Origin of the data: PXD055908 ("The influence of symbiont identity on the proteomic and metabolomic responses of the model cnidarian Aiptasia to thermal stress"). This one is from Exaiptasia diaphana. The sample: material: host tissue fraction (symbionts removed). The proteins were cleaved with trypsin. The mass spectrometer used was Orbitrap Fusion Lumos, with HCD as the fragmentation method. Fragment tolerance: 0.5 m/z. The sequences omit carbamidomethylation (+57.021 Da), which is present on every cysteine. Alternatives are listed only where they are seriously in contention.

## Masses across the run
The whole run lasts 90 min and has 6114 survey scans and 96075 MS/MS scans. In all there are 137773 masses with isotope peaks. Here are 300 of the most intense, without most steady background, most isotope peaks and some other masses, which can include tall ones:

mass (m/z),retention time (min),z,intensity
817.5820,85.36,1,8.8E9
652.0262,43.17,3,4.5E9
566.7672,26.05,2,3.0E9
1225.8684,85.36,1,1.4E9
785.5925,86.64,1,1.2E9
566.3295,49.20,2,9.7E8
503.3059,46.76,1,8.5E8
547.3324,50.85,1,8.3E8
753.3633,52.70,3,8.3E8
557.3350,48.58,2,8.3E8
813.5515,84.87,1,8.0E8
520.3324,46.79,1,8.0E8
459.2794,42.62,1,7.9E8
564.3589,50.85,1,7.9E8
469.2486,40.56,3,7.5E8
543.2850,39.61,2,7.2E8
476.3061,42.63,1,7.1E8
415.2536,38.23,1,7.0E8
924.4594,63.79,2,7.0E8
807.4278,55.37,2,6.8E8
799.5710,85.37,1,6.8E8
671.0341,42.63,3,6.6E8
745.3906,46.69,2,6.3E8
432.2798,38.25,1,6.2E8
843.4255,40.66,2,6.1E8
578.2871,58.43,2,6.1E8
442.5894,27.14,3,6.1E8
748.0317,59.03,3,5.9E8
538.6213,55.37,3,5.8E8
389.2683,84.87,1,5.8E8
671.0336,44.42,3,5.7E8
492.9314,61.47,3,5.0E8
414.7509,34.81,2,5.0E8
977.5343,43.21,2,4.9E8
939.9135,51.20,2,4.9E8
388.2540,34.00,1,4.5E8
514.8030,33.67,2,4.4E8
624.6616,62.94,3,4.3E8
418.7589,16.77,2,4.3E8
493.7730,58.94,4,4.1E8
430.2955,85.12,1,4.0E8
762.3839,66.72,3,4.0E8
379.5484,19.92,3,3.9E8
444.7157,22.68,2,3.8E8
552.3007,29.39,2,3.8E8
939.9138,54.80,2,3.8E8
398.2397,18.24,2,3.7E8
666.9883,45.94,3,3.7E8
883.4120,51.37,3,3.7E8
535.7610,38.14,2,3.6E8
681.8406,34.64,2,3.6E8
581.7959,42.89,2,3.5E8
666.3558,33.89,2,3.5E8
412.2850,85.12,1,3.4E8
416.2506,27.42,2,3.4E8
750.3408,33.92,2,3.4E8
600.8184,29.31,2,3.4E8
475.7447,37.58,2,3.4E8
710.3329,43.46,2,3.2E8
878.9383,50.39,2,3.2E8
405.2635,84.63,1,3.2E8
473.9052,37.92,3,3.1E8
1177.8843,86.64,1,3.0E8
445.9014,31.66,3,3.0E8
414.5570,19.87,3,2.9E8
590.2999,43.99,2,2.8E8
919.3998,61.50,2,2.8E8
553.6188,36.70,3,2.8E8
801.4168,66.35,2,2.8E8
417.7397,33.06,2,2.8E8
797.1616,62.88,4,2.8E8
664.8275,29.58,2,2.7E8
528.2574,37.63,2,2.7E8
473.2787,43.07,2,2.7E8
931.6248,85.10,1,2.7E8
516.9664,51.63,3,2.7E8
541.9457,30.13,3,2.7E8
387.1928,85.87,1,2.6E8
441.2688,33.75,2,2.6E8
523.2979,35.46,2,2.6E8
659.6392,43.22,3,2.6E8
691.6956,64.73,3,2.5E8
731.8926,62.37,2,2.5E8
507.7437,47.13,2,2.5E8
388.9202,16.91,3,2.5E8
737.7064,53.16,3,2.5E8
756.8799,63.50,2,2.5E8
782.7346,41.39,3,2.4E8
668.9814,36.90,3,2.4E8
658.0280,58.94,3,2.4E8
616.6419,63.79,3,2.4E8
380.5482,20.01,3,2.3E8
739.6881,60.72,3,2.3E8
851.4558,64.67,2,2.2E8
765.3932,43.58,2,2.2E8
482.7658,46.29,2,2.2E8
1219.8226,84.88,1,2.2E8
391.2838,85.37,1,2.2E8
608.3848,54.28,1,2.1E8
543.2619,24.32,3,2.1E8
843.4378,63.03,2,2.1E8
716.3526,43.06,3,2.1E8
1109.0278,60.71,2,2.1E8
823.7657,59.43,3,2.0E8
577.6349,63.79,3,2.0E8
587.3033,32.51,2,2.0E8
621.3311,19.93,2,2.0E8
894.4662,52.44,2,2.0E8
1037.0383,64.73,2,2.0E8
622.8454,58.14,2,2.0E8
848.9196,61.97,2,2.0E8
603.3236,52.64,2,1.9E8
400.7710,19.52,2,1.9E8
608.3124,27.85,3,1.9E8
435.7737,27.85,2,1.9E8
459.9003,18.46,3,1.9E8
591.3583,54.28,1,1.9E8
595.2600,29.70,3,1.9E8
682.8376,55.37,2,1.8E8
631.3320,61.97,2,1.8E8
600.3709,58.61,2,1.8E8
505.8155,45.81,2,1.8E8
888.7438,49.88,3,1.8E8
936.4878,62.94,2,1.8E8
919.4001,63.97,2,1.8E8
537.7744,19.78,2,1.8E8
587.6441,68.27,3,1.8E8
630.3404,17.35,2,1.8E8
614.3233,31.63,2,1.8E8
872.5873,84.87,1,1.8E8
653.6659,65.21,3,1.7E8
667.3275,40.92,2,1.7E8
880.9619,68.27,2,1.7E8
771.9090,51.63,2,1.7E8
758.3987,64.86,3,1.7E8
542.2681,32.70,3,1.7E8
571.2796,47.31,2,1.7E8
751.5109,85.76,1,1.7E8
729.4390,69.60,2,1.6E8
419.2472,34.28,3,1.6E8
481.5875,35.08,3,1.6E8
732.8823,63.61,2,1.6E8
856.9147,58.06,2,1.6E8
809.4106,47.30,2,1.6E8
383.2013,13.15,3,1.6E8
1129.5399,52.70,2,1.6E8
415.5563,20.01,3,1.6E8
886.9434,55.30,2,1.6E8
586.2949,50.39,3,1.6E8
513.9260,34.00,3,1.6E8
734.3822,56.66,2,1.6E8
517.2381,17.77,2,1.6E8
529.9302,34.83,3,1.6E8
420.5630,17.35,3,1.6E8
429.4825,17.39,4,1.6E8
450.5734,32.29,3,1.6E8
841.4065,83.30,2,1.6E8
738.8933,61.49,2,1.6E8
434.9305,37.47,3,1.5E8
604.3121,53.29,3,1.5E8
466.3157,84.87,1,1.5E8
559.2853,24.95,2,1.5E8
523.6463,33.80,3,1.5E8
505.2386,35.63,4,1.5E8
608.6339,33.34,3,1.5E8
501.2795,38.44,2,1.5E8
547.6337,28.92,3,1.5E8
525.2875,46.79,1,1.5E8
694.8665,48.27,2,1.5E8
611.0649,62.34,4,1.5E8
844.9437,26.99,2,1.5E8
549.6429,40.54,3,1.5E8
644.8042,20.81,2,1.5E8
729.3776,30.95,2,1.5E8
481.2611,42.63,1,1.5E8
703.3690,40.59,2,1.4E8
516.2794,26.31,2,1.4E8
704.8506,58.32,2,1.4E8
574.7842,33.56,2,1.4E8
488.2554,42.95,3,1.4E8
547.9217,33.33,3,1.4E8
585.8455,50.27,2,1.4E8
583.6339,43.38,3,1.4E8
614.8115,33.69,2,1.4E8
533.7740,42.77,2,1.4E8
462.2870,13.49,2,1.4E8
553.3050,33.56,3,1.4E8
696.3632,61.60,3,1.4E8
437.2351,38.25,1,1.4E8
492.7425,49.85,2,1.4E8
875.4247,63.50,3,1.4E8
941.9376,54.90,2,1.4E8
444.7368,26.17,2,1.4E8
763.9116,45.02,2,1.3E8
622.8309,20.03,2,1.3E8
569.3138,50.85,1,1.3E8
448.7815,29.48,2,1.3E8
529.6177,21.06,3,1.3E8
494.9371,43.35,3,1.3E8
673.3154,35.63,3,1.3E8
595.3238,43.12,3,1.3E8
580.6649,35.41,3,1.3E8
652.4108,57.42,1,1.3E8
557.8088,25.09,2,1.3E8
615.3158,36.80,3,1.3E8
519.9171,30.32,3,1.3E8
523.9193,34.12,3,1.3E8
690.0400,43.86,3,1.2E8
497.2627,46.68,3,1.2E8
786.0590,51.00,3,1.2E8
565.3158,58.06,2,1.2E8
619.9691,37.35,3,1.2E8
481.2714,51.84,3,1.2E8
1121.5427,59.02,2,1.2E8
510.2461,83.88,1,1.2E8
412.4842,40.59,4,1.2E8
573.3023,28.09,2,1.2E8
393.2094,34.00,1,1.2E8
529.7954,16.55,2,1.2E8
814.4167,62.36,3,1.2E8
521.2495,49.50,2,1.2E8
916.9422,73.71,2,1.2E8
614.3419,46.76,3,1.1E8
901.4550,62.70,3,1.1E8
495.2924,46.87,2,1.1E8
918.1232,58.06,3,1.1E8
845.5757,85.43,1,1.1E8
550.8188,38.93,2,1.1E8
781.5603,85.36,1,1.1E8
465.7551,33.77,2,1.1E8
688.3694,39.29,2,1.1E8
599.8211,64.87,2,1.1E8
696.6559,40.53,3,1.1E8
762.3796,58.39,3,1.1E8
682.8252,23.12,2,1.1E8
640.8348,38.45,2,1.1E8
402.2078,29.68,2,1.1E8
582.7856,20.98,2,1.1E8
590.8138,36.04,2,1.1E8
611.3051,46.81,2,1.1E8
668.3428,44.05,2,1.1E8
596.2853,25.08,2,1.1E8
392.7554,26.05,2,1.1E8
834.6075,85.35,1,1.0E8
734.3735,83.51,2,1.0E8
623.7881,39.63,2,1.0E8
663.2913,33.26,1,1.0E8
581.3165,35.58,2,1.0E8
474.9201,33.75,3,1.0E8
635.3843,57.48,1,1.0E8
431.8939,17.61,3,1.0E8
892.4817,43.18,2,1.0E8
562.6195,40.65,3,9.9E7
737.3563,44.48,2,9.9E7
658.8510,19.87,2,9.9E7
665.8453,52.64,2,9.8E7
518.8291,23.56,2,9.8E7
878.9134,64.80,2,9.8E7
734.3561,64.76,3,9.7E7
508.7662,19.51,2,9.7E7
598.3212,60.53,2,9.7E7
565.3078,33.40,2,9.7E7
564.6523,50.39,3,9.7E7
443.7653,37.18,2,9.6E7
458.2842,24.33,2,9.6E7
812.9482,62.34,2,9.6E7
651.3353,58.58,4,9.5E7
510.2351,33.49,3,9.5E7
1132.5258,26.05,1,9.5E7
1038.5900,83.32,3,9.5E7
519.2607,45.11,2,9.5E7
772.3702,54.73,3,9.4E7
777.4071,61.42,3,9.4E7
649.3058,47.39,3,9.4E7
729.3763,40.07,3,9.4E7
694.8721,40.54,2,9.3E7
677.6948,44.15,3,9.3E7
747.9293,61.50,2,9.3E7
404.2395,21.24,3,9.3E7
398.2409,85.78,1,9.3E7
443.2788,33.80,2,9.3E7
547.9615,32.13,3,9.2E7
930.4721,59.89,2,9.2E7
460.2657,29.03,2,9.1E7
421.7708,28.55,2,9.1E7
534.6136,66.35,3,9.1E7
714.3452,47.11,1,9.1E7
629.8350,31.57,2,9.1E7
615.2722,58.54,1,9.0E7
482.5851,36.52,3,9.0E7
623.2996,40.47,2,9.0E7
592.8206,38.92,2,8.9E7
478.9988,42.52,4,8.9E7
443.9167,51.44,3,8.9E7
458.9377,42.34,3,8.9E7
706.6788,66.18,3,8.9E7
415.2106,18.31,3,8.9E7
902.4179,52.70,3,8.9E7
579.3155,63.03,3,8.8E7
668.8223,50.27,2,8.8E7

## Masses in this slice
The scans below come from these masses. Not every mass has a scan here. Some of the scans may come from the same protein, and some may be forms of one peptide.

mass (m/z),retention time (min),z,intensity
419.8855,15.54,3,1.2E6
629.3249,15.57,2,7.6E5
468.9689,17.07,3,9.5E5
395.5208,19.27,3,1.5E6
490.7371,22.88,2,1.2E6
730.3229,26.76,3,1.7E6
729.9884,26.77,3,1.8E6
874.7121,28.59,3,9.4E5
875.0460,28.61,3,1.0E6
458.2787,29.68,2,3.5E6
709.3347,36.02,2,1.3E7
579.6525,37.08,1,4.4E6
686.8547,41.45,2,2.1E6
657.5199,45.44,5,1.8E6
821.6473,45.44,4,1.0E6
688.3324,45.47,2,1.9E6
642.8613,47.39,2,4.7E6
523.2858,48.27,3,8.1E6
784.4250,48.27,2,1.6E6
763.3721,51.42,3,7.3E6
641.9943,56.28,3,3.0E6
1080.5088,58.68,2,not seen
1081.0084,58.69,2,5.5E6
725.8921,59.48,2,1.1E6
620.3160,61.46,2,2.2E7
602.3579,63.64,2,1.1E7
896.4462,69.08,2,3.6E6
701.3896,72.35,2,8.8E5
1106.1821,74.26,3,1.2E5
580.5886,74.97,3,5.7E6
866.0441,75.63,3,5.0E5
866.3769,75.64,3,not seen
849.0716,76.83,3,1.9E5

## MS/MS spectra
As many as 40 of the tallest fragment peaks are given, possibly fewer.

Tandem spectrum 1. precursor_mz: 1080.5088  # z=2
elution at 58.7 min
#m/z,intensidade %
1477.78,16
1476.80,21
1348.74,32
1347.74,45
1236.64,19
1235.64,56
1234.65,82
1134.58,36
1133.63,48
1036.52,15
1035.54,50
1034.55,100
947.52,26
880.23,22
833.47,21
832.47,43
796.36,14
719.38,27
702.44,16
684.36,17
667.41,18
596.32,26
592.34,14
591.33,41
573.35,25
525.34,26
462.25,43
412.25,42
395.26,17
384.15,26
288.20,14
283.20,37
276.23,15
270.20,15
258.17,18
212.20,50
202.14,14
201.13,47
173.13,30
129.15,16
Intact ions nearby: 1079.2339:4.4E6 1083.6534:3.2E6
Ion assignments:
y2 +EK 276.23
y3 +W 462.25
y4 +E 591.33
y5 +Q 719.38
y6 +L 832.47
y7 +D 947.52
y8 +S 1034.55
y9 +V 1133.63
y10 +T 1234.65
y11 +L 1347.74
y12 +E 1476.80
y15 2+ +PNA 880.23
b2 +AE 201.13
b3 +S 288.20
b7 684.36
y1-H2O 129.15
y2-H2O 258.17
y4-H2O 573.35
y5-NH3 702.44
b3-H2O 270.20
b4-H2O 384.15
b6-NH3 596.32
b7-NH3 667.41
b8-NH3 796.36
a2 173.13
y4 isotope 592.34
y6 isotope 833.47
y8 isotope 1035.54
y9 isotope 1134.58
y10 isotope 1235.64
y11 isotope 1348.74
y12 isotope 1477.78
Proposed sequence: AESNPNAELTVSDLQEWEK (confidence 99%)
Source protein: Cyclase (A0A913XEX0)

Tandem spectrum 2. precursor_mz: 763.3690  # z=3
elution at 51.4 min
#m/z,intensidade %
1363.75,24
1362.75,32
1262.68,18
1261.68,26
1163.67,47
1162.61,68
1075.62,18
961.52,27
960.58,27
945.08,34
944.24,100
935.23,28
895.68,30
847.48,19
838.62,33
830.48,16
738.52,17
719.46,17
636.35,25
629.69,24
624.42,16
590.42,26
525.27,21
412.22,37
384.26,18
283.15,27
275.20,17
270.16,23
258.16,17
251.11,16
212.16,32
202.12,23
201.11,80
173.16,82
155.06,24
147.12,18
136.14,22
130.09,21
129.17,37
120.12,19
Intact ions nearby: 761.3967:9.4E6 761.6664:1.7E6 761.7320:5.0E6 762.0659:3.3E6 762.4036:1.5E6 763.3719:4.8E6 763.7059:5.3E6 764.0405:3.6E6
Against scan 1, this peptide measures about 128.08 Da heavier. Shared peaks include that scan's b2. Moved by the same mass: scan 1's y3 to 590.42 (y4 here), y4 to 719.46 (y5 here), y5 to 847.48 (y6 here), y6 to 960.58 (y7 here), y7 to 1075.62 (y8 here).
Ion assignments:
y1 +K 147.12
y2 +K 275.20
y4 +WE 590.42
y5 +E 719.46
y6 +Q 847.48
y7 +L 960.58
y8 +D 1075.62
y9 +S 1162.61
y10 +V 1261.68
y11 +T 1362.75
y12 2+ +L 738.52
y14 2+ +AE 838.62
y15 2+ +N 895.68
y16 2+ +P 944.24
y16 3+ 629.69
b2 +AE 201.11
y1-H2O 129.17
y2-NH3 258.16
y6-NH3 830.48
y16-H2O 2+ 935.23
b3-H2O 270.16
b4-H2O 384.26
a2 173.16
y9 isotope 1163.67
y10 isotope 1262.68
y11 isotope 1363.75
Proposed sequence: AESNPNAELTVSDLQEWEKK (confidence 99%)
Source protein: Cyclase (A0A913XEX0)

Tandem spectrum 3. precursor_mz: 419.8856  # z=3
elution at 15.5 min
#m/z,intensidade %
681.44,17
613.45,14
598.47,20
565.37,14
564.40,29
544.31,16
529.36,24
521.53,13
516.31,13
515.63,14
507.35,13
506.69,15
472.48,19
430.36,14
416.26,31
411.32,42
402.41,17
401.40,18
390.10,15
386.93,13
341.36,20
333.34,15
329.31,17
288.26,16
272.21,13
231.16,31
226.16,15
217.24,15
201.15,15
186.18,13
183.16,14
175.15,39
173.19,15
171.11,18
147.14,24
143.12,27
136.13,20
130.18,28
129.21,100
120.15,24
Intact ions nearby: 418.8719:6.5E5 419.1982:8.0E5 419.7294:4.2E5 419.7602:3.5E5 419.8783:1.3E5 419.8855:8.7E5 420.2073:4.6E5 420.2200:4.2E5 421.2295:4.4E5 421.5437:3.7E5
Ion assignments:
y1 +R 175.15
y2 +P 272.21
y4 +SG 416.26
y5 +I 529.36
y7 2+ +DK 386.93
b2 +GA 129.21
y3 or y6 2+ 329.31
Proposed sequence: GAVEEDKISGPR (confidence 99%)
Source protein: non-specific serine/threonine protein kinase (A0A913XI92)

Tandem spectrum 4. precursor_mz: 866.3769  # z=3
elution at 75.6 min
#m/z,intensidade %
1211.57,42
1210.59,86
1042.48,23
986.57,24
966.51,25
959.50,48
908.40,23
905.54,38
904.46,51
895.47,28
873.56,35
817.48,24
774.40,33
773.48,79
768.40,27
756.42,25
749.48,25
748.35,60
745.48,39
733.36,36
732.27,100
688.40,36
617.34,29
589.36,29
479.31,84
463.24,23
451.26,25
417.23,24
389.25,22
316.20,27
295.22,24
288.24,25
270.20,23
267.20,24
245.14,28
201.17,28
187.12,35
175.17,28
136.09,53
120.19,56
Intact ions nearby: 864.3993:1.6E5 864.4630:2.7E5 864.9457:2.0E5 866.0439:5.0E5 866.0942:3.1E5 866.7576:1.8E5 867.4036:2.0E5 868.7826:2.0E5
Ion assignments:
y1 +R 175.17
y5 589.36
y5 2+ 295.22
y6 +V 688.40
y7 +E 817.48
y8 +S 904.46
y11 2+ +ESL 617.34
b4 417.23
b8 908.40
a4 389.25
immonium Y 136.09
y8 isotope 905.54
Proposed sequence: DSDVDYNVYYEESLSEVEDAVR at M+1 (confidence 90%)
Source protein: Uncharacterized protein (A0A913XVT4)

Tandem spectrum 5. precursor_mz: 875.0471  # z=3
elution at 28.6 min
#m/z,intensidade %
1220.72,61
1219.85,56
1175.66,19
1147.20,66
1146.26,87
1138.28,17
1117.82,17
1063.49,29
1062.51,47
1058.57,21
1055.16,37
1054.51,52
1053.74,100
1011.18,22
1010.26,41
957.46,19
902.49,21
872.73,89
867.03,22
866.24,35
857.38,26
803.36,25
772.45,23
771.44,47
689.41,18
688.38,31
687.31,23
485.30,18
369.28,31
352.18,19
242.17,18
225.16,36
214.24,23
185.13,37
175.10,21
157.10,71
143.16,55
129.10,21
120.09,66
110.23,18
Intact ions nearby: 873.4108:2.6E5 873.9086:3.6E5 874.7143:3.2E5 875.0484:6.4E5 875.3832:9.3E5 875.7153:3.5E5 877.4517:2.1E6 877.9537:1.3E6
Ion assignments:
y1 +R 175.10
y3 +PP 369.28
y6 +NQC 771.44
y8 +AD 957.46
y9 +T 1058.57
y15 2+ 872.73
y17 2+ +CD 1010.26
y18 2+ +S 1053.74
y19 2+ +Q 1117.82
y20 2+ +G 1146.26
y21 2+ +F 1219.85
b2 +AI 185.13
y3-NH3 352.18
a2 or y1-H2O 157.10
immonium F 120.09
y6 isotope 772.45
Proposed sequence: AIFGQSCDGRPNTCTADNQCPPR at M+1 (confidence 95%)
Source protein: Uncharacterized protein (A0A913XDA5)

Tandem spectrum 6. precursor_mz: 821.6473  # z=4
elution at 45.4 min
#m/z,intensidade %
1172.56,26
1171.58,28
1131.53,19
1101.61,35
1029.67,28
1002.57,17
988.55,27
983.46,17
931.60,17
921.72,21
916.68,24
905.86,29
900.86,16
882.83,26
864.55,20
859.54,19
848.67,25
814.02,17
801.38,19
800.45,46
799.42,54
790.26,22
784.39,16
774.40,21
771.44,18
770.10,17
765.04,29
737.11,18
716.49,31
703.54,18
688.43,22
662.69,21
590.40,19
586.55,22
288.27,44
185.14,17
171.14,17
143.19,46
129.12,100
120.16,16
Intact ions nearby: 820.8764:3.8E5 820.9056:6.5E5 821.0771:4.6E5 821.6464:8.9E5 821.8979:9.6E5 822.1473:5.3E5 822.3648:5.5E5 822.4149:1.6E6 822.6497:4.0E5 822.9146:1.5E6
Ion assignments:
y2 +LR 288.27
y6 774.40
y10 1171.58
y10 2+ 586.55
y14 2+ 799.42
y15 2+ +P 848.67
y18 3+ +TKH 688.43
y23 3+ 900.86
a2 171.14
immonium F 120.16
Proposed sequence: TPTADVLVFDYTKHPSKPDPNGECNPDLR (confidence 90%)
Source protein: Histone-binding protein RBBP4-like N-terminal domain-containing protein (A0A913XGH7)

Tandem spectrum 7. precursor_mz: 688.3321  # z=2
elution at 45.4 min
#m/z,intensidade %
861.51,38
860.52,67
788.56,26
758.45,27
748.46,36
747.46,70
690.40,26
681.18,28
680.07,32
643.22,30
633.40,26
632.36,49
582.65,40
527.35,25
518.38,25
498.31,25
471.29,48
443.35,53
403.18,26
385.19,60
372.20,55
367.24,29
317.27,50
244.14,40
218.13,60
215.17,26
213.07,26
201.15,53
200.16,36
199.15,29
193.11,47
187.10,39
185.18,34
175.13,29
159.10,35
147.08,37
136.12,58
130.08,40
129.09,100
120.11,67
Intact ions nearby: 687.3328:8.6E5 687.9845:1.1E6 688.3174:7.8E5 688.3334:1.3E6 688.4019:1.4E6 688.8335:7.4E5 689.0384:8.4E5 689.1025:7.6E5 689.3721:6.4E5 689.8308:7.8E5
Ion assignments:
y1 +K 147.08
y3 +LG 317.27
y6 +GEE 632.36
y7 +D 747.46
y8 +L 860.52
b2 +EG 187.10
b4 +TD 403.18
y1-H2O 129.09
b4-H2O 385.19
b5-H2O 498.31
a2 159.10
y6 isotope 633.40
y7 isotope 748.46
y8 isotope 861.51
Proposed sequence: EGTDLLDGEELGK (confidence 99%)
Source protein: Uncharacterized protein (A0A913X9C8)

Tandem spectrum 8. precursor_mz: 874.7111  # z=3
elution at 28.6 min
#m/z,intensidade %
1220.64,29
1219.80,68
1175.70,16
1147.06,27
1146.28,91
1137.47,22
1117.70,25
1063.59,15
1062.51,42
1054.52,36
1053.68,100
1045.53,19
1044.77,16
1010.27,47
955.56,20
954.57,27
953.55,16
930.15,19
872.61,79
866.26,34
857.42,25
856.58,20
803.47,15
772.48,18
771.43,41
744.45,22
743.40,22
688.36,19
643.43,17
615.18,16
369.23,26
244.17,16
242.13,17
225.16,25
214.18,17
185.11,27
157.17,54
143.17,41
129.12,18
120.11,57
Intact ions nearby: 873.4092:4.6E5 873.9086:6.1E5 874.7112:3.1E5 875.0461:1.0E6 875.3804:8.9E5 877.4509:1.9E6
Ion assignments:
y3 +PPR 369.23
y6 +NQC 771.43
y15 2+ 872.61
y16 2+ +D 930.15
y17 2+ +C 1010.27
y18 2+ +S 1053.68
y19 2+ +Q 1117.70
y20 2+ +G 1146.28
y21 2+ +F 1219.80
b2 +AI 185.11
b12-H2O 2+ 643.43
a2 157.17
immonium F 120.11
y6 isotope 772.48
Proposed sequence: AIFGQSCDGRPNTCTADNQCPPR (confidence 90%)
Source protein: Uncharacterized protein (A0A913XDA5)

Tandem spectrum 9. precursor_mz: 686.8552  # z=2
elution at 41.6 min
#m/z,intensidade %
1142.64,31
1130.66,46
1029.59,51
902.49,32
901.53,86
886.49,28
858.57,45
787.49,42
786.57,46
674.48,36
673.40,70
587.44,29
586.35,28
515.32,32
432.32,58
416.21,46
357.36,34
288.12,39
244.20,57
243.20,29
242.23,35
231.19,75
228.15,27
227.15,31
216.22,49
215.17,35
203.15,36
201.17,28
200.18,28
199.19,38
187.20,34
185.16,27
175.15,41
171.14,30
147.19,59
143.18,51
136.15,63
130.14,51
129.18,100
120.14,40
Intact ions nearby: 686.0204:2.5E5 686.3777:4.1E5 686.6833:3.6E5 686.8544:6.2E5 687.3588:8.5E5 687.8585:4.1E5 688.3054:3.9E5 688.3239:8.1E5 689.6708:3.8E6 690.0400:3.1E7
Ion assignments:
y1 +R 175.15
y2 +L 288.12
y5 +SNP 586.35
y6 +S 673.40
y7 +I 786.57
y8 +D 901.53
y9 +Q 1029.59
y9 2+ 515.32
y10 +L 1142.64
b2 +TE 231.19
b5 +LQD 587.44
a2 203.15
y6 isotope 674.48
y8 isotope 902.49
Proposed sequence: TELQDISSNPLR (confidence 99%)
Source protein: Uncharacterized protein (A0A913XDA5)

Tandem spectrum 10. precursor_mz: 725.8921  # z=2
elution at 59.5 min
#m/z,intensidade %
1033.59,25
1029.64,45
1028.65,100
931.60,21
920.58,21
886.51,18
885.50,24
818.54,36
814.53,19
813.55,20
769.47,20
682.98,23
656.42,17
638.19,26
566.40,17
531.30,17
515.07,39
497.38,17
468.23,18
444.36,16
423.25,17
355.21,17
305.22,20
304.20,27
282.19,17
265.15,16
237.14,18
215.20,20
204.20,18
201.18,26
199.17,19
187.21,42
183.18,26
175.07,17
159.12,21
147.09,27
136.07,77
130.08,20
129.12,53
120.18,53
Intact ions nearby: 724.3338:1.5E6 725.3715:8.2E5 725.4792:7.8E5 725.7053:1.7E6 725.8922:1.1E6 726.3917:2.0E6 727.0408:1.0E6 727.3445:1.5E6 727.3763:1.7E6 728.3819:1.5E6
Ion assignments:
y1 +K 147.09
y4 +ALL 444.36
y5 +S 531.30
y8 +SEA 818.54
y9 +L 931.60
y10 +P 1028.65
y10 2+ 515.07
b2 +AS 159.12
b4 +YT 423.25
b9 920.58
y1-H2O 129.12
b3-H2O 304.20
immonium Y 136.07
y10 isotope 1029.64
Proposed sequence: ASYTPLSEASALLK (confidence 99%)
Source protein: Uncharacterized protein (A0A913XDA5)

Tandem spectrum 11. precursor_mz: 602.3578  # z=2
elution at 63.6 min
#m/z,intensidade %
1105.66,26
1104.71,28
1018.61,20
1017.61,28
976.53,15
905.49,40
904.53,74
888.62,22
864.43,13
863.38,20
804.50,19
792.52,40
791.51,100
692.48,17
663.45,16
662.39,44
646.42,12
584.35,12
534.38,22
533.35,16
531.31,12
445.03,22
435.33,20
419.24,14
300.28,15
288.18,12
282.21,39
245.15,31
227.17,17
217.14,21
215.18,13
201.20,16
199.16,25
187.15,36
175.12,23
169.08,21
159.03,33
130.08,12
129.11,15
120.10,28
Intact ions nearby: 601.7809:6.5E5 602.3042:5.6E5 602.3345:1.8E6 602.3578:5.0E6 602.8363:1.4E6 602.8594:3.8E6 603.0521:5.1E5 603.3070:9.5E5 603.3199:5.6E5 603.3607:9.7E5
Ion assignments:
y1 +R 175.12
y2 +I 288.18
y3 +F 435.33
y4 +V 534.38
y5 +Q 662.39
y6 +E 791.51
y7 +L 904.53
y8 +L 1017.61
y9 +S 1104.71
b2 +VS 187.15
b3 +L 300.28
b2-H2O 169.08
b3-H2O 282.21
a2 159.03
immonium F 120.10
y5 isotope 663.45
y6 isotope 792.52
y7 isotope 905.49
y8 isotope 1018.61
Proposed sequence: VSLLEQVFIR (confidence 99%)
Source protein: Small nuclear ribonucleoprotein Sm D3 (A0A913XKL2)

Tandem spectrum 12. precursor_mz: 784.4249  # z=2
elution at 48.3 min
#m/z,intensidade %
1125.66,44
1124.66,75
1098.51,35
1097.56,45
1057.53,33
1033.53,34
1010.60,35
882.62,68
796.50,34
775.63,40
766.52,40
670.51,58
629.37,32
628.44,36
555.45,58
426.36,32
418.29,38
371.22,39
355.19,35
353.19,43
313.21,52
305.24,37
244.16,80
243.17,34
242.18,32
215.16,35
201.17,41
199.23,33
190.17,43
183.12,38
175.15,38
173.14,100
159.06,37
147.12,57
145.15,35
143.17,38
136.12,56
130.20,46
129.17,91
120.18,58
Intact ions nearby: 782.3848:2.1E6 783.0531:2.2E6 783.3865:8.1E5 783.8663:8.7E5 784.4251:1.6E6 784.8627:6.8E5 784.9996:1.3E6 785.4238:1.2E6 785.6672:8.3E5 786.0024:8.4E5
Ion assignments:
y1 +K 147.12
y3 +SA 305.24
y4 +L 418.29
y5 +H 555.45
y6 +D 670.51
y8 +VL 882.62
y9 +Q 1010.60
y10 +N 1124.66
b2 +TA 173.14
b3 +A 244.16
y1-H2O 129.17
b4-H2O 313.21
a2 145.15
p-H2O 2+ 775.63
y10 isotope 1125.66
Proposed sequence: TAASLNQVLDHLSAK (confidence 99%)
Source protein: non-specific serine/threonine protein kinase (A0A913XI92)

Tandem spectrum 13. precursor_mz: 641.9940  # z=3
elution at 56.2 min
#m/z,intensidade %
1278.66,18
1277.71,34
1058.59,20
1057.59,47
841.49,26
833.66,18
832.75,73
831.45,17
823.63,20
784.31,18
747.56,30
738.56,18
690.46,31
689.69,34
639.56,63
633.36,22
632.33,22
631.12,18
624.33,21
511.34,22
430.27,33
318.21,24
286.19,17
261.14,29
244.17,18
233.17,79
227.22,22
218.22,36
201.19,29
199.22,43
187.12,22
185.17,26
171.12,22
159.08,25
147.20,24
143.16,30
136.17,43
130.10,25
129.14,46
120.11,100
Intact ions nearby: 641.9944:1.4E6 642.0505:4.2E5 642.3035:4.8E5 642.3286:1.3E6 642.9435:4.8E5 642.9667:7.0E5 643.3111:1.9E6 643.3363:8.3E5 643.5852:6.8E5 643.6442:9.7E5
Ion assignments:
y1 +K 147.20
y2 +A 218.22
y4 +PD 430.27
y6 +TT 632.33
y12 1277.71
y12 2+ 639.56
y13 2+ +T 689.69
y14 2+ +D 747.56
y16 2+ +GL 832.75
b2 +LF 261.14
b3 +G 318.21
y1-H2O 129.14
y2-NH3 201.19
y14-H2O 2+ 738.56
y16-H2O 2+ 823.63
b2-NH3 244.17
a2 233.17
b8 or y8 831.45
immonium F 120.11
y12 isotope 1278.66
Proposed sequence: LFGLDTPSFDKATTPDAK (confidence 99%)
Source protein: Cyclase (A0A913XEX0)

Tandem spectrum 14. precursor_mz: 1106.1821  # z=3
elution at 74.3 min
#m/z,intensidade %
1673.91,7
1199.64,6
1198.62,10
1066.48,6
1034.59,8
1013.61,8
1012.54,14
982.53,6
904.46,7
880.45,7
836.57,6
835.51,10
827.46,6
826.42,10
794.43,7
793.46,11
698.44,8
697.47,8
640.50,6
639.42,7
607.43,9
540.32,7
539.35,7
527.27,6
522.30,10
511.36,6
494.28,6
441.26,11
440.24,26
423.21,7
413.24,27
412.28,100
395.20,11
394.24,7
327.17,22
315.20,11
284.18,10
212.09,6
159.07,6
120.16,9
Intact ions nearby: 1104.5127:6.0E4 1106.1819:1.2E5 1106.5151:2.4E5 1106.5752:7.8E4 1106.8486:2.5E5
Ion assignments: none made
Proposed sequence: none found

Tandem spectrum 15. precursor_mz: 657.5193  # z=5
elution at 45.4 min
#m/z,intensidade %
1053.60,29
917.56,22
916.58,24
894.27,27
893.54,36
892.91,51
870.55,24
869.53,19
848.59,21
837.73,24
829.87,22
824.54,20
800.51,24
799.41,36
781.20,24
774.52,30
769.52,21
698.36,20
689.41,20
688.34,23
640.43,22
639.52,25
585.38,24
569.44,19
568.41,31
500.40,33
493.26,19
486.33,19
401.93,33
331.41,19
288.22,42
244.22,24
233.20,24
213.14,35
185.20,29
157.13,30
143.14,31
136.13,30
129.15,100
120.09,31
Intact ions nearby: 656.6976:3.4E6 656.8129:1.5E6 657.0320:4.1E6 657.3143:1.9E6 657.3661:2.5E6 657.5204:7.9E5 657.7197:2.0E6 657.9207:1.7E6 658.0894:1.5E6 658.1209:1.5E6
The same neutral mass as scan 6, in a different charge state and at about the same time. Recurring here: scan 6's y2, y6, y15 2+ and y18 3+.
Ion assignments:
y2 +LR 288.22
y4 +PD 500.40
y6 +CN 774.52
y15 2+ 848.59
y18 3+ +TKH 688.34
y21 3+ +FDY 829.87
b5 486.33
b6 +V 585.38
b7 +L 698.36
b23 3+ 837.73
y1-H2O 157.13
a8 or b21-H2O 3+ 769.52
immonium F 120.09
immonium Y 136.13
Proposed sequence: TPTADVLVFDYTKHPSKPDPNGECNPDLR (confidence 90%)
Source protein: Histone-binding protein RBBP4-like N-terminal domain-containing protein (A0A913XGH7)

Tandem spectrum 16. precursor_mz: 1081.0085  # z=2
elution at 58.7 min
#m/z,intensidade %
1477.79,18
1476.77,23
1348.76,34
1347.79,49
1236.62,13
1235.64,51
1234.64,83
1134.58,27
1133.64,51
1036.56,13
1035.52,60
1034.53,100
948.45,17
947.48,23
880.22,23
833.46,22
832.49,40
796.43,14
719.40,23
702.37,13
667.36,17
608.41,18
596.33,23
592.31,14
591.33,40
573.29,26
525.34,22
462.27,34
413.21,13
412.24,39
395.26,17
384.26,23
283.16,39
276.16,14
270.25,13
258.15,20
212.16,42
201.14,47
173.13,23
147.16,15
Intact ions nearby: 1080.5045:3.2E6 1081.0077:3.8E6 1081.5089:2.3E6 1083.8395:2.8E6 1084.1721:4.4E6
Ion assignments:
y1 +K 147.16
y2 +E 276.16
y3 +W 462.27
y4 +E 591.33
y5 +Q 719.40
y6 +L 832.49
y7 +D 947.48
y8 +S 1034.53
y9 +V 1133.64
y10 +T 1234.64
y11 +L 1347.79
y12 +E 1476.77
y15 2+ +PNA 880.22
b2 +AE 201.14
y2-H2O 258.15
y4-H2O 573.29
y5-NH3 702.37
b3-H2O 270.25
b4-H2O 384.26
b6-NH3 596.33
b7-NH3 667.36
b8-NH3 796.43
a2 173.13
y4 isotope 592.31
y6 isotope 833.46
y7 isotope 948.45
y8 isotope 1035.52
y9 isotope 1134.58
y10 isotope 1235.64
y11 isotope 1348.76
y12 isotope 1477.79
Proposed sequence: AESNPNAELTVSDLQEWEK at M+1 (confidence 99%)
Source protein: Cyclase (A0A913XEX0)

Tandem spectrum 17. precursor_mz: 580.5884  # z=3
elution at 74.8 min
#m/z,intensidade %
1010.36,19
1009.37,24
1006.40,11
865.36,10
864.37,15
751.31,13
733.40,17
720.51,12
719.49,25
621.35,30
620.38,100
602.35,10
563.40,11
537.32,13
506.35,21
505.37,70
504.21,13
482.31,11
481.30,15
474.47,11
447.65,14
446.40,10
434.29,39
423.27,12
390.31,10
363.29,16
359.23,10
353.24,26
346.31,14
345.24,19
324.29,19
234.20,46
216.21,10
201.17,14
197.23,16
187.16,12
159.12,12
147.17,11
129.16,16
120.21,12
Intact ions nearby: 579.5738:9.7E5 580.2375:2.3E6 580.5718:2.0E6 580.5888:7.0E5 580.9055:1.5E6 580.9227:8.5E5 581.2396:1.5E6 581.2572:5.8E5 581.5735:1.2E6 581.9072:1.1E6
Ion assignments:
y1 +K 147.17
y6 2+ 390.31
y7 2+ +D 447.65
b8 2+ 481.30
y1-H2O 129.16
immonium F 120.21
Proposed sequence: SPSTFYYDEM(ox)ENIK (confidence 35%); or something unlisted (confidence 65%)
Source protein: CHAT domain-containing protein (A0A913XNZ8), if the peptide is right

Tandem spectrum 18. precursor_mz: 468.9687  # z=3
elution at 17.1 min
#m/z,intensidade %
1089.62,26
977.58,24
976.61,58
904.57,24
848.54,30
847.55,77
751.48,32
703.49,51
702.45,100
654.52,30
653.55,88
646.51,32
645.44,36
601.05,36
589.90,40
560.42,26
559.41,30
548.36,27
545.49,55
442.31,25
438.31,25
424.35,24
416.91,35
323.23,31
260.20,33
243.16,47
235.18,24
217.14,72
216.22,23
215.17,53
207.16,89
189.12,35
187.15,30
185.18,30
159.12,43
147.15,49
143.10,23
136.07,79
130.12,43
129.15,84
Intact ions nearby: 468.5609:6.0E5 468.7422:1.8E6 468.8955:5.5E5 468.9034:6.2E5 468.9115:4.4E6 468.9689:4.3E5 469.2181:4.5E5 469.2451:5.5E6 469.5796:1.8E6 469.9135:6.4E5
Ion assignments:
y1 +K 147.15
y4 2+ +PPQ 235.18
y1-H2O 129.15
a2 185.18
y7 or b7 751.48
Proposed sequence: LVTVIKPGKPPQK (confidence 90%)
Source protein: non-specific serine/threonine protein kinase (A0A913XI92)

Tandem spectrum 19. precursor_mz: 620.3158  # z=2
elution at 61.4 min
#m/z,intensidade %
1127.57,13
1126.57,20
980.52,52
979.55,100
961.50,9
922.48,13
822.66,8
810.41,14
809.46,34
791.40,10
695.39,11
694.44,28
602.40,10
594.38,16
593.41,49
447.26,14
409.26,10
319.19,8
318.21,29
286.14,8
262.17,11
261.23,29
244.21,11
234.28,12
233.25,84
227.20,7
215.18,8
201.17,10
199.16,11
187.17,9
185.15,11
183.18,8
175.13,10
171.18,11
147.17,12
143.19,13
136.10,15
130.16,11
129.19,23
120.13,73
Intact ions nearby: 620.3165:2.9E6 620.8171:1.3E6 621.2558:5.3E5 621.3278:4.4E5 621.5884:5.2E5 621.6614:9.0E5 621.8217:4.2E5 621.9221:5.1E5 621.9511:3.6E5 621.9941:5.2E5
Against scan 13, the neutral mass is about 684.34 Da lighter. Recurring here: that scan's b2, b3 and y1. Moved by the same mass: that scan's y12 to 593.41 (y5 here).
Ion assignments:
y1 +K 147.17
y2 +D 262.17
y3 +F 409.26
y5 +PS 593.41
y6 +T 694.44
y7 +D 809.46
y8 +L 922.48
y9 +G 979.55
y10 +F 1126.57
b2 +LF 261.23
b3 +G 318.21
y1-H2O 129.19
y7-H2O 791.40
y9-H2O 961.50
a2 233.25
y2-H2O or b2-NH3 244.21
immonium F 120.13
y5 isotope 594.38
y6 isotope 695.39
y7 isotope 810.41
y9 isotope 980.52
y10 isotope 1127.57
Proposed sequence: LFGLDTPSFDK (confidence 99%)
Source protein: Cyclase (A0A913XEX0)

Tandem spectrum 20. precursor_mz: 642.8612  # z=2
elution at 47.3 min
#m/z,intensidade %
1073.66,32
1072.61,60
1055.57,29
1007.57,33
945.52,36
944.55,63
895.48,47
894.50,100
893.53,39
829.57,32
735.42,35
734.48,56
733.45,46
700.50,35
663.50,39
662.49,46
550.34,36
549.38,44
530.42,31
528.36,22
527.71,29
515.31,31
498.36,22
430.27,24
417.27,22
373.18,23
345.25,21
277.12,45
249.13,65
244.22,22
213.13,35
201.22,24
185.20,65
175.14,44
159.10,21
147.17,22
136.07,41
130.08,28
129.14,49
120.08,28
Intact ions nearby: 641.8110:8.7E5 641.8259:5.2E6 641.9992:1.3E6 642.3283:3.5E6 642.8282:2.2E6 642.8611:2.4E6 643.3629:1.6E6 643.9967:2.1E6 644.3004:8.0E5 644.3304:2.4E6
Ion assignments:
y1 +R 175.14
y3 +LE 417.27
y4 +L 530.42
y6 +GL 700.50
y7 +E 829.57
y8 +D 944.55
y9 +Q 1072.61
b2 +VL 213.13
y9-NH3 1055.57
a2 185.20
y8 isotope 945.52
y9 isotope 1073.66
Proposed sequence: VLQDEGLLLER (confidence 99%)
Source protein: Anoctamin (A0A913XA30)

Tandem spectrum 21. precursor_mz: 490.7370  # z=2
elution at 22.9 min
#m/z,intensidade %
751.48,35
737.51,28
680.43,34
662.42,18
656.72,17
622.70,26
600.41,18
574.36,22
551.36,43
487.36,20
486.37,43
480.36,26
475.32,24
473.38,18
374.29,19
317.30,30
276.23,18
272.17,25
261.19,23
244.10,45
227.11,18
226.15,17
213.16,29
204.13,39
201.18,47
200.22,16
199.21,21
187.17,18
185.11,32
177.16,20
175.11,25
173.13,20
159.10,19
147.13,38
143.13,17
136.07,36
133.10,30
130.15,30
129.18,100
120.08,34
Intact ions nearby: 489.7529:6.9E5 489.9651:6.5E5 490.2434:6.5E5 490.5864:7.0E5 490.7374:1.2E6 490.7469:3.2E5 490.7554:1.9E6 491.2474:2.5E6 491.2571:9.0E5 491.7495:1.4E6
Ion assignments: none made
Proposed sequence: not identified

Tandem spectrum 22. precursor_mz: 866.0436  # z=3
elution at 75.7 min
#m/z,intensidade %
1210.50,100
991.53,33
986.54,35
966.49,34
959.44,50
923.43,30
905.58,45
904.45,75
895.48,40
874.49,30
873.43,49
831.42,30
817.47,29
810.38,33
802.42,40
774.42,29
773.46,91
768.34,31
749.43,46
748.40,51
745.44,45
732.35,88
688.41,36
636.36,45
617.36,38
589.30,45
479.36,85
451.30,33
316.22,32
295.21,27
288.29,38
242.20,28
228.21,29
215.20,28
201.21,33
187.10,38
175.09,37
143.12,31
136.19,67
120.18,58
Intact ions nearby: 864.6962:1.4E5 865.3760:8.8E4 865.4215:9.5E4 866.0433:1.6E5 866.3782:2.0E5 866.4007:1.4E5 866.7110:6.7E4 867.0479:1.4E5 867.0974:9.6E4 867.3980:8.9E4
Ion assignments:
y1 +R 175.09
y5 589.30
y5 2+ 295.21
y6 +V 688.41
y7 +E 817.47
y8 +S 904.45
y11 2+ +ESL 617.36
immonium Y 136.19
y8 isotope 905.58
Proposed sequence: DSDVDYNVYYEESLSEVEDAVR (confidence 90%)
Source protein: Uncharacterized protein (A0A913XVT4)

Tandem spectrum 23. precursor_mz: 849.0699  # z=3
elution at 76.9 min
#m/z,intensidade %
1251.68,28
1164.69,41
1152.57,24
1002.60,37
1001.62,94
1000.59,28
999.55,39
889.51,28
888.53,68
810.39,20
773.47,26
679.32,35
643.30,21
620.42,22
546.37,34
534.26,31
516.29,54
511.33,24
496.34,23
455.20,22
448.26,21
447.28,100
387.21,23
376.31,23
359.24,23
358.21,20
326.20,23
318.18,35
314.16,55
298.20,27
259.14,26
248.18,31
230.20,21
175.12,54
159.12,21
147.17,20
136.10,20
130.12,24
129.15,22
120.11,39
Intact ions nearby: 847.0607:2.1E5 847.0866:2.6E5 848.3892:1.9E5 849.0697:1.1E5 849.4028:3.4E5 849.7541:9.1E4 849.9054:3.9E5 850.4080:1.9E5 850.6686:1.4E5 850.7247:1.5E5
Ion assignments: none made
Proposed sequence: no peptide assigned

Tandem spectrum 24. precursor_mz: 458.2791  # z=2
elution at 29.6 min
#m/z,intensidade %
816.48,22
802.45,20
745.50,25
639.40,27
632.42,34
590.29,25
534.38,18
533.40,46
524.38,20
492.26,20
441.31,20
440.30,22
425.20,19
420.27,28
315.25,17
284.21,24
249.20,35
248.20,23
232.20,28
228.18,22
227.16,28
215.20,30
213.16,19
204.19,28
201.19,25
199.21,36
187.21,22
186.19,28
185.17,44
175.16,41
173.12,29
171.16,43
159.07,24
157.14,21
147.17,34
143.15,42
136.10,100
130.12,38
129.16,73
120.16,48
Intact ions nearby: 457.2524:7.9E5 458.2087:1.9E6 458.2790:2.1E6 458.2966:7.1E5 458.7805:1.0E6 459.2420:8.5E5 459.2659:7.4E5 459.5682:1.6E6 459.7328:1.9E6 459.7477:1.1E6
Ion assignments:
y1 +K 147.17
y2 +G 204.19
y4 +TD 420.27
y5 +I 533.40
y6 +V 632.42
y7 +L 745.50
y8 +A 816.48
b2 +VA 171.16
b3 +L 284.21
y1-H2O 129.16
a2 143.15
y5 isotope 534.38
Proposed sequence: VALVITDGK (confidence 98%)
Source protein: Uncharacterized protein (A0A913XDA5)

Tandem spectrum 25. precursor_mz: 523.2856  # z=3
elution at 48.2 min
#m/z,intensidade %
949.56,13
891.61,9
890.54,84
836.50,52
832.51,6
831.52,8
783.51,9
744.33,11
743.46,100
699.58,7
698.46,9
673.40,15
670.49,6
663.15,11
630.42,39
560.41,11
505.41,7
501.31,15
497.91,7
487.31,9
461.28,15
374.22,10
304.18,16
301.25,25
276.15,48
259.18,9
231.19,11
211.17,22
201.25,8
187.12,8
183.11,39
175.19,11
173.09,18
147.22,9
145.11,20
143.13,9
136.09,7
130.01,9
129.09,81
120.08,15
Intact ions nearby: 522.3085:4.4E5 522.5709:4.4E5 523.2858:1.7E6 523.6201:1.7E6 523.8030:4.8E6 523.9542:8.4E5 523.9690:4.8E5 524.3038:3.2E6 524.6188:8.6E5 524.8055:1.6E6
Same neutral mass as scan 12, at another charge and at about the same time. Recurring here: that scan's b2, y1 and y6.
Ion assignments:
y1 +K 147.22
y6 670.49
y7 +L 783.51
y12 2+ 663.15
y13 2+ +A 698.46
b2 +TA 173.09
y1-H2O 129.09
a2 145.11
Proposed sequence: TAASLNQVLDHLSAK (confidence 90%)
Source protein: non-specific serine/threonine protein kinase (A0A913XI92)

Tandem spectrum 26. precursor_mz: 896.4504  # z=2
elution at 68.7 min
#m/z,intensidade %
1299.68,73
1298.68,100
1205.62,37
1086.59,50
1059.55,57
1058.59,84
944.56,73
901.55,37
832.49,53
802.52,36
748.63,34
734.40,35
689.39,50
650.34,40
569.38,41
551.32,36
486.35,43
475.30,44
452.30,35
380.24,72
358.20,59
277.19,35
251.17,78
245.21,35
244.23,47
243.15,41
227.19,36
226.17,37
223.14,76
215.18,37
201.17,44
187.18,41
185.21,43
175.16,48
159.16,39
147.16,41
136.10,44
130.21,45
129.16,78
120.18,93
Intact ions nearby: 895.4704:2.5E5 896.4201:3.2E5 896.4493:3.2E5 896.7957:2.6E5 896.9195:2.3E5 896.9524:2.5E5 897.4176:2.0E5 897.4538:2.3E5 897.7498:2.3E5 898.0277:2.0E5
Ion assignments:
y1 +K 147.16
y8 944.56
y9 +N 1058.59
y10 +F 1205.62
y1-H2O 129.16
y2-H2O 243.15
b6-H2O 569.38
y6 or b7 734.40
immonium F 120.18
y9 isotope 1059.55
Proposed sequence: EPSSSVFNPLSILCNK (confidence 90%)
Source protein: Lipoxygenase domain-containing protein (A0A913XUL9)

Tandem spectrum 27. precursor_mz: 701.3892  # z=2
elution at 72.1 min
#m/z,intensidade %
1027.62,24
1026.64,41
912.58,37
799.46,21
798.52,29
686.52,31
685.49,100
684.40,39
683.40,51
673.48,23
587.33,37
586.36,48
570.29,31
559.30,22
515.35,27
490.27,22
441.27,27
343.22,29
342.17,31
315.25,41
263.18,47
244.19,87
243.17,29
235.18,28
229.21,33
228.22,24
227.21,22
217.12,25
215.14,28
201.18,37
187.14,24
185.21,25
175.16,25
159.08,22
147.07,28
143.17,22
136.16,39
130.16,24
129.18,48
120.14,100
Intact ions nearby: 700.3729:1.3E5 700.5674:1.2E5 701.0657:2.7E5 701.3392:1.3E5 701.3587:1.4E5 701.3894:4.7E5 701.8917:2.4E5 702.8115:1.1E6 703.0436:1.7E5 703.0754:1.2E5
Ion assignments:
y1 +K 147.07
y2 +P 244.19
y3 +A 315.25
y5 +SL 515.35
y6 +A 586.36
y7 +V 685.49
y8 +I 798.52
y9 +N 912.58
y10 +N 1026.64
y11 2+ +I 570.29
b2 +FD 263.18
b4 +IN 490.27
y1-H2O 129.18
y2-NH3 227.21
a2 235.18
y7 isotope 686.52
y10 isotope 1027.62
Proposed sequence: FDINNIVASLAPK (confidence 99%)
Source protein: Thioredoxin domain-containing protein (A0A913XTW3)

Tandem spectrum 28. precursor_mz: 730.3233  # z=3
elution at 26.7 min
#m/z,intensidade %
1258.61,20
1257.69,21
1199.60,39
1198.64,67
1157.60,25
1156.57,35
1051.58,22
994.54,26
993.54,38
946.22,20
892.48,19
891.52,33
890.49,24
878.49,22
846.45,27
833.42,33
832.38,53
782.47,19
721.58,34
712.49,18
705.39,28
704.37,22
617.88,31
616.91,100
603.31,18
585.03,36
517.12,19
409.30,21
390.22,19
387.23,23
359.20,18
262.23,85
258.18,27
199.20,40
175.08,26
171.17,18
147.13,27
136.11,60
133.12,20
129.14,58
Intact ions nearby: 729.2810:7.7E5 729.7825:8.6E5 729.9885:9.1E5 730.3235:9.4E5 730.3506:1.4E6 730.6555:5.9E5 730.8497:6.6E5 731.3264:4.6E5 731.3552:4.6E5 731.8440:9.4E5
Ion assignments:
y1 +K 147.13
y7 878.49
y8 +D 993.54
y9 +Y 1156.57
y10 +T 1257.69
y16 2+ 946.22
b2 +TP 199.20
b7 2+ 359.20
b8 +D 832.38
b10 2+ +VT 517.12
y1-H2O 129.14
a2 171.17
b5 2+ or y2-NH3 258.18
immonium Y 136.11
b8 isotope 833.42
y8 isotope 994.54
y9 isotope 1157.60
y10 isotope 1258.61
Proposed sequence: TPVCGSDDVTYDNECSLKK at M+1 (confidence 90%)
Source protein: Uncharacterized protein (A0A913XDA5)

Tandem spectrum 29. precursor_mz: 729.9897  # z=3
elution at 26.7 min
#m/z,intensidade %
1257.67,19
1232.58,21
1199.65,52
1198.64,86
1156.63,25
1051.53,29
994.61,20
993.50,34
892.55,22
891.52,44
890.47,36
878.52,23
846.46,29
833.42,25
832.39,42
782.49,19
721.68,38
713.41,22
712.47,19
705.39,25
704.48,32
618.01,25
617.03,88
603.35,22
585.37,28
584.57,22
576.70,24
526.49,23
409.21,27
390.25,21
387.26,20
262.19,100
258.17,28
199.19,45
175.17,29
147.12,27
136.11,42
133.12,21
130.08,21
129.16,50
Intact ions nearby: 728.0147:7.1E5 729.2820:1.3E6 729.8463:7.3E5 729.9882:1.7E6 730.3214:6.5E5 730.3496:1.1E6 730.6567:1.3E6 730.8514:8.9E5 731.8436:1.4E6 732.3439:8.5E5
Ion assignments:
y1 +K 147.12
y7 878.52
y8 +D 993.50
y9 +Y 1156.63
y10 +T 1257.67
b2 +TP 199.19
b8 832.39
y1-H2O 129.16
y2-NH3 or b5 2+ 258.17
immonium Y 136.11
b8 isotope 833.42
y8 isotope 994.61
Proposed sequence: TPVCGSDDVTYDNECSLKK (confidence 90%)
Source protein: Uncharacterized protein (A0A913XDA5)

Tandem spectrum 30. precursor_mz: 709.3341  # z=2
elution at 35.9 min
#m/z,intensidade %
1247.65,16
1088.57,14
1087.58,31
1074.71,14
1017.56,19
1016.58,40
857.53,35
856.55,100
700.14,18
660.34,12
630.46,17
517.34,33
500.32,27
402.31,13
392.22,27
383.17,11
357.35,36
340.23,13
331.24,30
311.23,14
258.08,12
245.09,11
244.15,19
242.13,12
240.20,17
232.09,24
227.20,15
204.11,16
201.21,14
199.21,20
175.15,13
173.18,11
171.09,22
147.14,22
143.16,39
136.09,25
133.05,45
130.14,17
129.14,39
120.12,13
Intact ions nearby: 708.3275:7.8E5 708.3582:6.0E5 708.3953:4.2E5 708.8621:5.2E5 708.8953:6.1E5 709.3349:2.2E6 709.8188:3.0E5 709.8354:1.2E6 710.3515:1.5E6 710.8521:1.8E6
Ion assignments:
y1 +K 147.14
y3 +PL 357.35
y4 +C 517.34
y5 +I 630.46
y7 +PE 856.55
y8 +C 1016.58
y9 +A 1087.58
y10 +C 1247.65
b2 +AV 171.09
b3 +C 331.24
b4 +A 402.31
y1-H2O 129.14
y3-NH3 340.23
y4-NH3 500.32
a2 143.16
y7 isotope 857.53
y8 isotope 1017.56
y9 isotope 1088.57
Proposed sequence: AVCACPEICPLK (confidence 99%)
Source protein: Uncharacterized protein (A0A913XDA5)

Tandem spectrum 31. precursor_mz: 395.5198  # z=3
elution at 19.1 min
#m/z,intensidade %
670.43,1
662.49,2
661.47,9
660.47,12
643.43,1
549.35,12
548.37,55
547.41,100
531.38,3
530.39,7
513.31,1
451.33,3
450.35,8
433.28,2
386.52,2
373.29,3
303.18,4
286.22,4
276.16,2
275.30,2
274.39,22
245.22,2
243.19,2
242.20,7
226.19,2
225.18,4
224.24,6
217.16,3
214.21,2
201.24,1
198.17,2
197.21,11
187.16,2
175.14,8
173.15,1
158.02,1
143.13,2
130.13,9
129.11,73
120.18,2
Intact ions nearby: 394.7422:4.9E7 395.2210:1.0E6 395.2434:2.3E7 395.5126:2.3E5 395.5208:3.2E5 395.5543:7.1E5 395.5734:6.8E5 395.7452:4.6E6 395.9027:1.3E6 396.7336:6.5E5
Ion assignments: none made
Proposed sequence: unassigned

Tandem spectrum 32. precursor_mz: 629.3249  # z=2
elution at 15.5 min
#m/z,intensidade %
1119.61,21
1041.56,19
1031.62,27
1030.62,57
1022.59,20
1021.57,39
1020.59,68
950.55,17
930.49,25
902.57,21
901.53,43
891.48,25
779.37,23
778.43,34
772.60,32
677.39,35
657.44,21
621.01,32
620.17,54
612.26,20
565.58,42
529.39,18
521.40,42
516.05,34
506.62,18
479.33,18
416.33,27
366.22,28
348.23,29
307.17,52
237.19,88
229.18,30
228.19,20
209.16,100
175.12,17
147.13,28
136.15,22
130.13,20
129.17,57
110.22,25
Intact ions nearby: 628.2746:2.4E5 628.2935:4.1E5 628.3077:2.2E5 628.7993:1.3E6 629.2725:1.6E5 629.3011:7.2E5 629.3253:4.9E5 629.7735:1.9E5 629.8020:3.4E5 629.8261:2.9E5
The same neutral mass as scan 3, in a different charge state and at about the same time. The peaks in common include scan 3's b2, y1, y4 and y5.
Ion assignments:
y1 +R 175.12
y4 +SGP 416.33
y5 +I 529.39
y6 +K 657.44
y7 +D 772.60
y8 +E 901.53
y9 +E 1030.62
y9 2+ 516.05
y10 2+ +V 565.58
b2 +GA 129.17
b3 +V 228.19
p-H2O 2+ 620.17
y8 isotope 902.57
y9 isotope 1031.62
Proposed sequence: GAVEEDKISGPR (confidence 99%)
Source protein: non-specific serine/threonine protein kinase (A0A913XI92)

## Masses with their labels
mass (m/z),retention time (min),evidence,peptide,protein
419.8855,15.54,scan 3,GAVEEDKISGPR,non-specific serine/threonine protein kinase (A0A913XI92)
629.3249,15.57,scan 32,GAVEEDKISGPR,non-specific serine/threonine protein kinase (A0A913XI92)
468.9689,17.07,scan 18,LVTVIKPGKPPQK,non-specific serine/threonine protein kinase (A0A913XI92)
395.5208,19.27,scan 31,unknown,-
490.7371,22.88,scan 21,unknown,-
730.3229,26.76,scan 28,TPVCGSDDVTYDNECSLKK at M+1,Uncharacterized protein (A0A913XDA5)
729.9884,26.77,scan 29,TPVCGSDDVTYDNECSLKK,Uncharacterized protein (A0A913XDA5)
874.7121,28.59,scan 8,AIFGQSCDGRPNTCTADNQCPPR,Uncharacterized protein (A0A913XDA5)
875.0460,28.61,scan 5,AIFGQSCDGRPNTCTADNQCPPR at M+1,Uncharacterized protein (A0A913XDA5)
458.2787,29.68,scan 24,VALVITDGK,Uncharacterized protein (A0A913XDA5)
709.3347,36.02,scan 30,AVCACPEICPLK,Uncharacterized protein (A0A913XDA5)
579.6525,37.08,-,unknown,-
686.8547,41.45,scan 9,TELQDISSNPLR,Uncharacterized protein (A0A913XDA5)
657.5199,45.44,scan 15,TPTADVLVFDYTKHPSKPDPNGECNPDLR,Histone-binding protein RBBP4-like N-terminal domain-containing protein (A0A913XGH7)
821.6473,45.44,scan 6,TPTADVLVFDYTKHPSKPDPNGECNPDLR,Histone-binding protein RBBP4-like N-terminal domain-containing protein (A0A913XGH7)
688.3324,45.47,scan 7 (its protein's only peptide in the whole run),EGTDLLDGEELGK,Uncharacterized protein (A0A913X9C8) (rests on one peptide)
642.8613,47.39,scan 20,VLQDEGLLLER,Anoctamin (A0A913XA30)
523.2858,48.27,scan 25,TAASLNQVLDHLSAK,non-specific serine/threonine protein kinase (A0A913XI92)
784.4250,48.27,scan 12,TAASLNQVLDHLSAK,non-specific serine/threonine protein kinase (A0A913XI92)
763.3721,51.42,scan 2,AESNPNAELTVSDLQEWEKK,Cyclase (A0A913XEX0)
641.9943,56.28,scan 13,LFGLDTPSFDKATTPDAK,Cyclase (A0A913XEX0)
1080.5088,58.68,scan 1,AESNPNAELTVSDLQEWEK,Cyclase (A0A913XEX0)
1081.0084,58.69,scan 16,AESNPNAELTVSDLQEWEK at M+1,Cyclase (A0A913XEX0)
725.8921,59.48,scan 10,ASYTPLSEASALLK,Uncharacterized protein (A0A913XDA5)
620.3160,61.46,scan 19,LFGLDTPSFDK,Cyclase (A0A913XEX0)
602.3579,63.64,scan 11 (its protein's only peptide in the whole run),VSLLEQVFIR,Small nuclear ribonucleoprotein Sm D3 (A0A913XKL2) (rests on one peptide)
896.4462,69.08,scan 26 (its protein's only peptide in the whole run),EPSSSVFNPLSILCNK,Lipoxygenase domain-containing protein (A0A913XUL9) (rests on one peptide)
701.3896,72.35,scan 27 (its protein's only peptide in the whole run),FDINNIVASLAPK,Thioredoxin domain-containing protein (A0A913XTW3) (rests on one peptide)
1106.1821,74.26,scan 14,unknown,-
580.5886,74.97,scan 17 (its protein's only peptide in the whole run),SPSTFYYDEM(ox)ENIK (only a guess),"CHAT domain-containing protein (A0A913XNZ8), if the peptide is right (rests on one peptide)"
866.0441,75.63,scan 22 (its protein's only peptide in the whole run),DSDVDYNVYYEESLSEVEDAVR,Uncharacterized protein (A0A913XVT4) (rests on one peptide)
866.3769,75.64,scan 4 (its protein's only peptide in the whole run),DSDVDYNVYYEESLSEVEDAVR at M+1,Uncharacterized protein (A0A913XVT4) (rests on one peptide)
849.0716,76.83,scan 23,unknown,-

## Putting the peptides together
- Scans 1, 2, 13, 16 and 19: 4 peptides of Cyclase (A0A913XEX0). These scans cover residues 113-132 and 191-208 of its 288 residues.
- Scans 3, 12, 18, 25 and 32: 3 peptides of non-specific serine/threonine protein kinase (A0A913XI92). These scans cover residues 394-405, 412-424 and 434-448 of its 1234 residues.
- Scans 5, 8, 9, 10, 24, 28, 29 and 30: 6 peptides of Uncharacterized protein (A0A913XDA5). These scans cover residues 453-475, 581-592, 1356-1374, 1554-1565, 1778-1786 and 1792-1805 of its 1868 residues.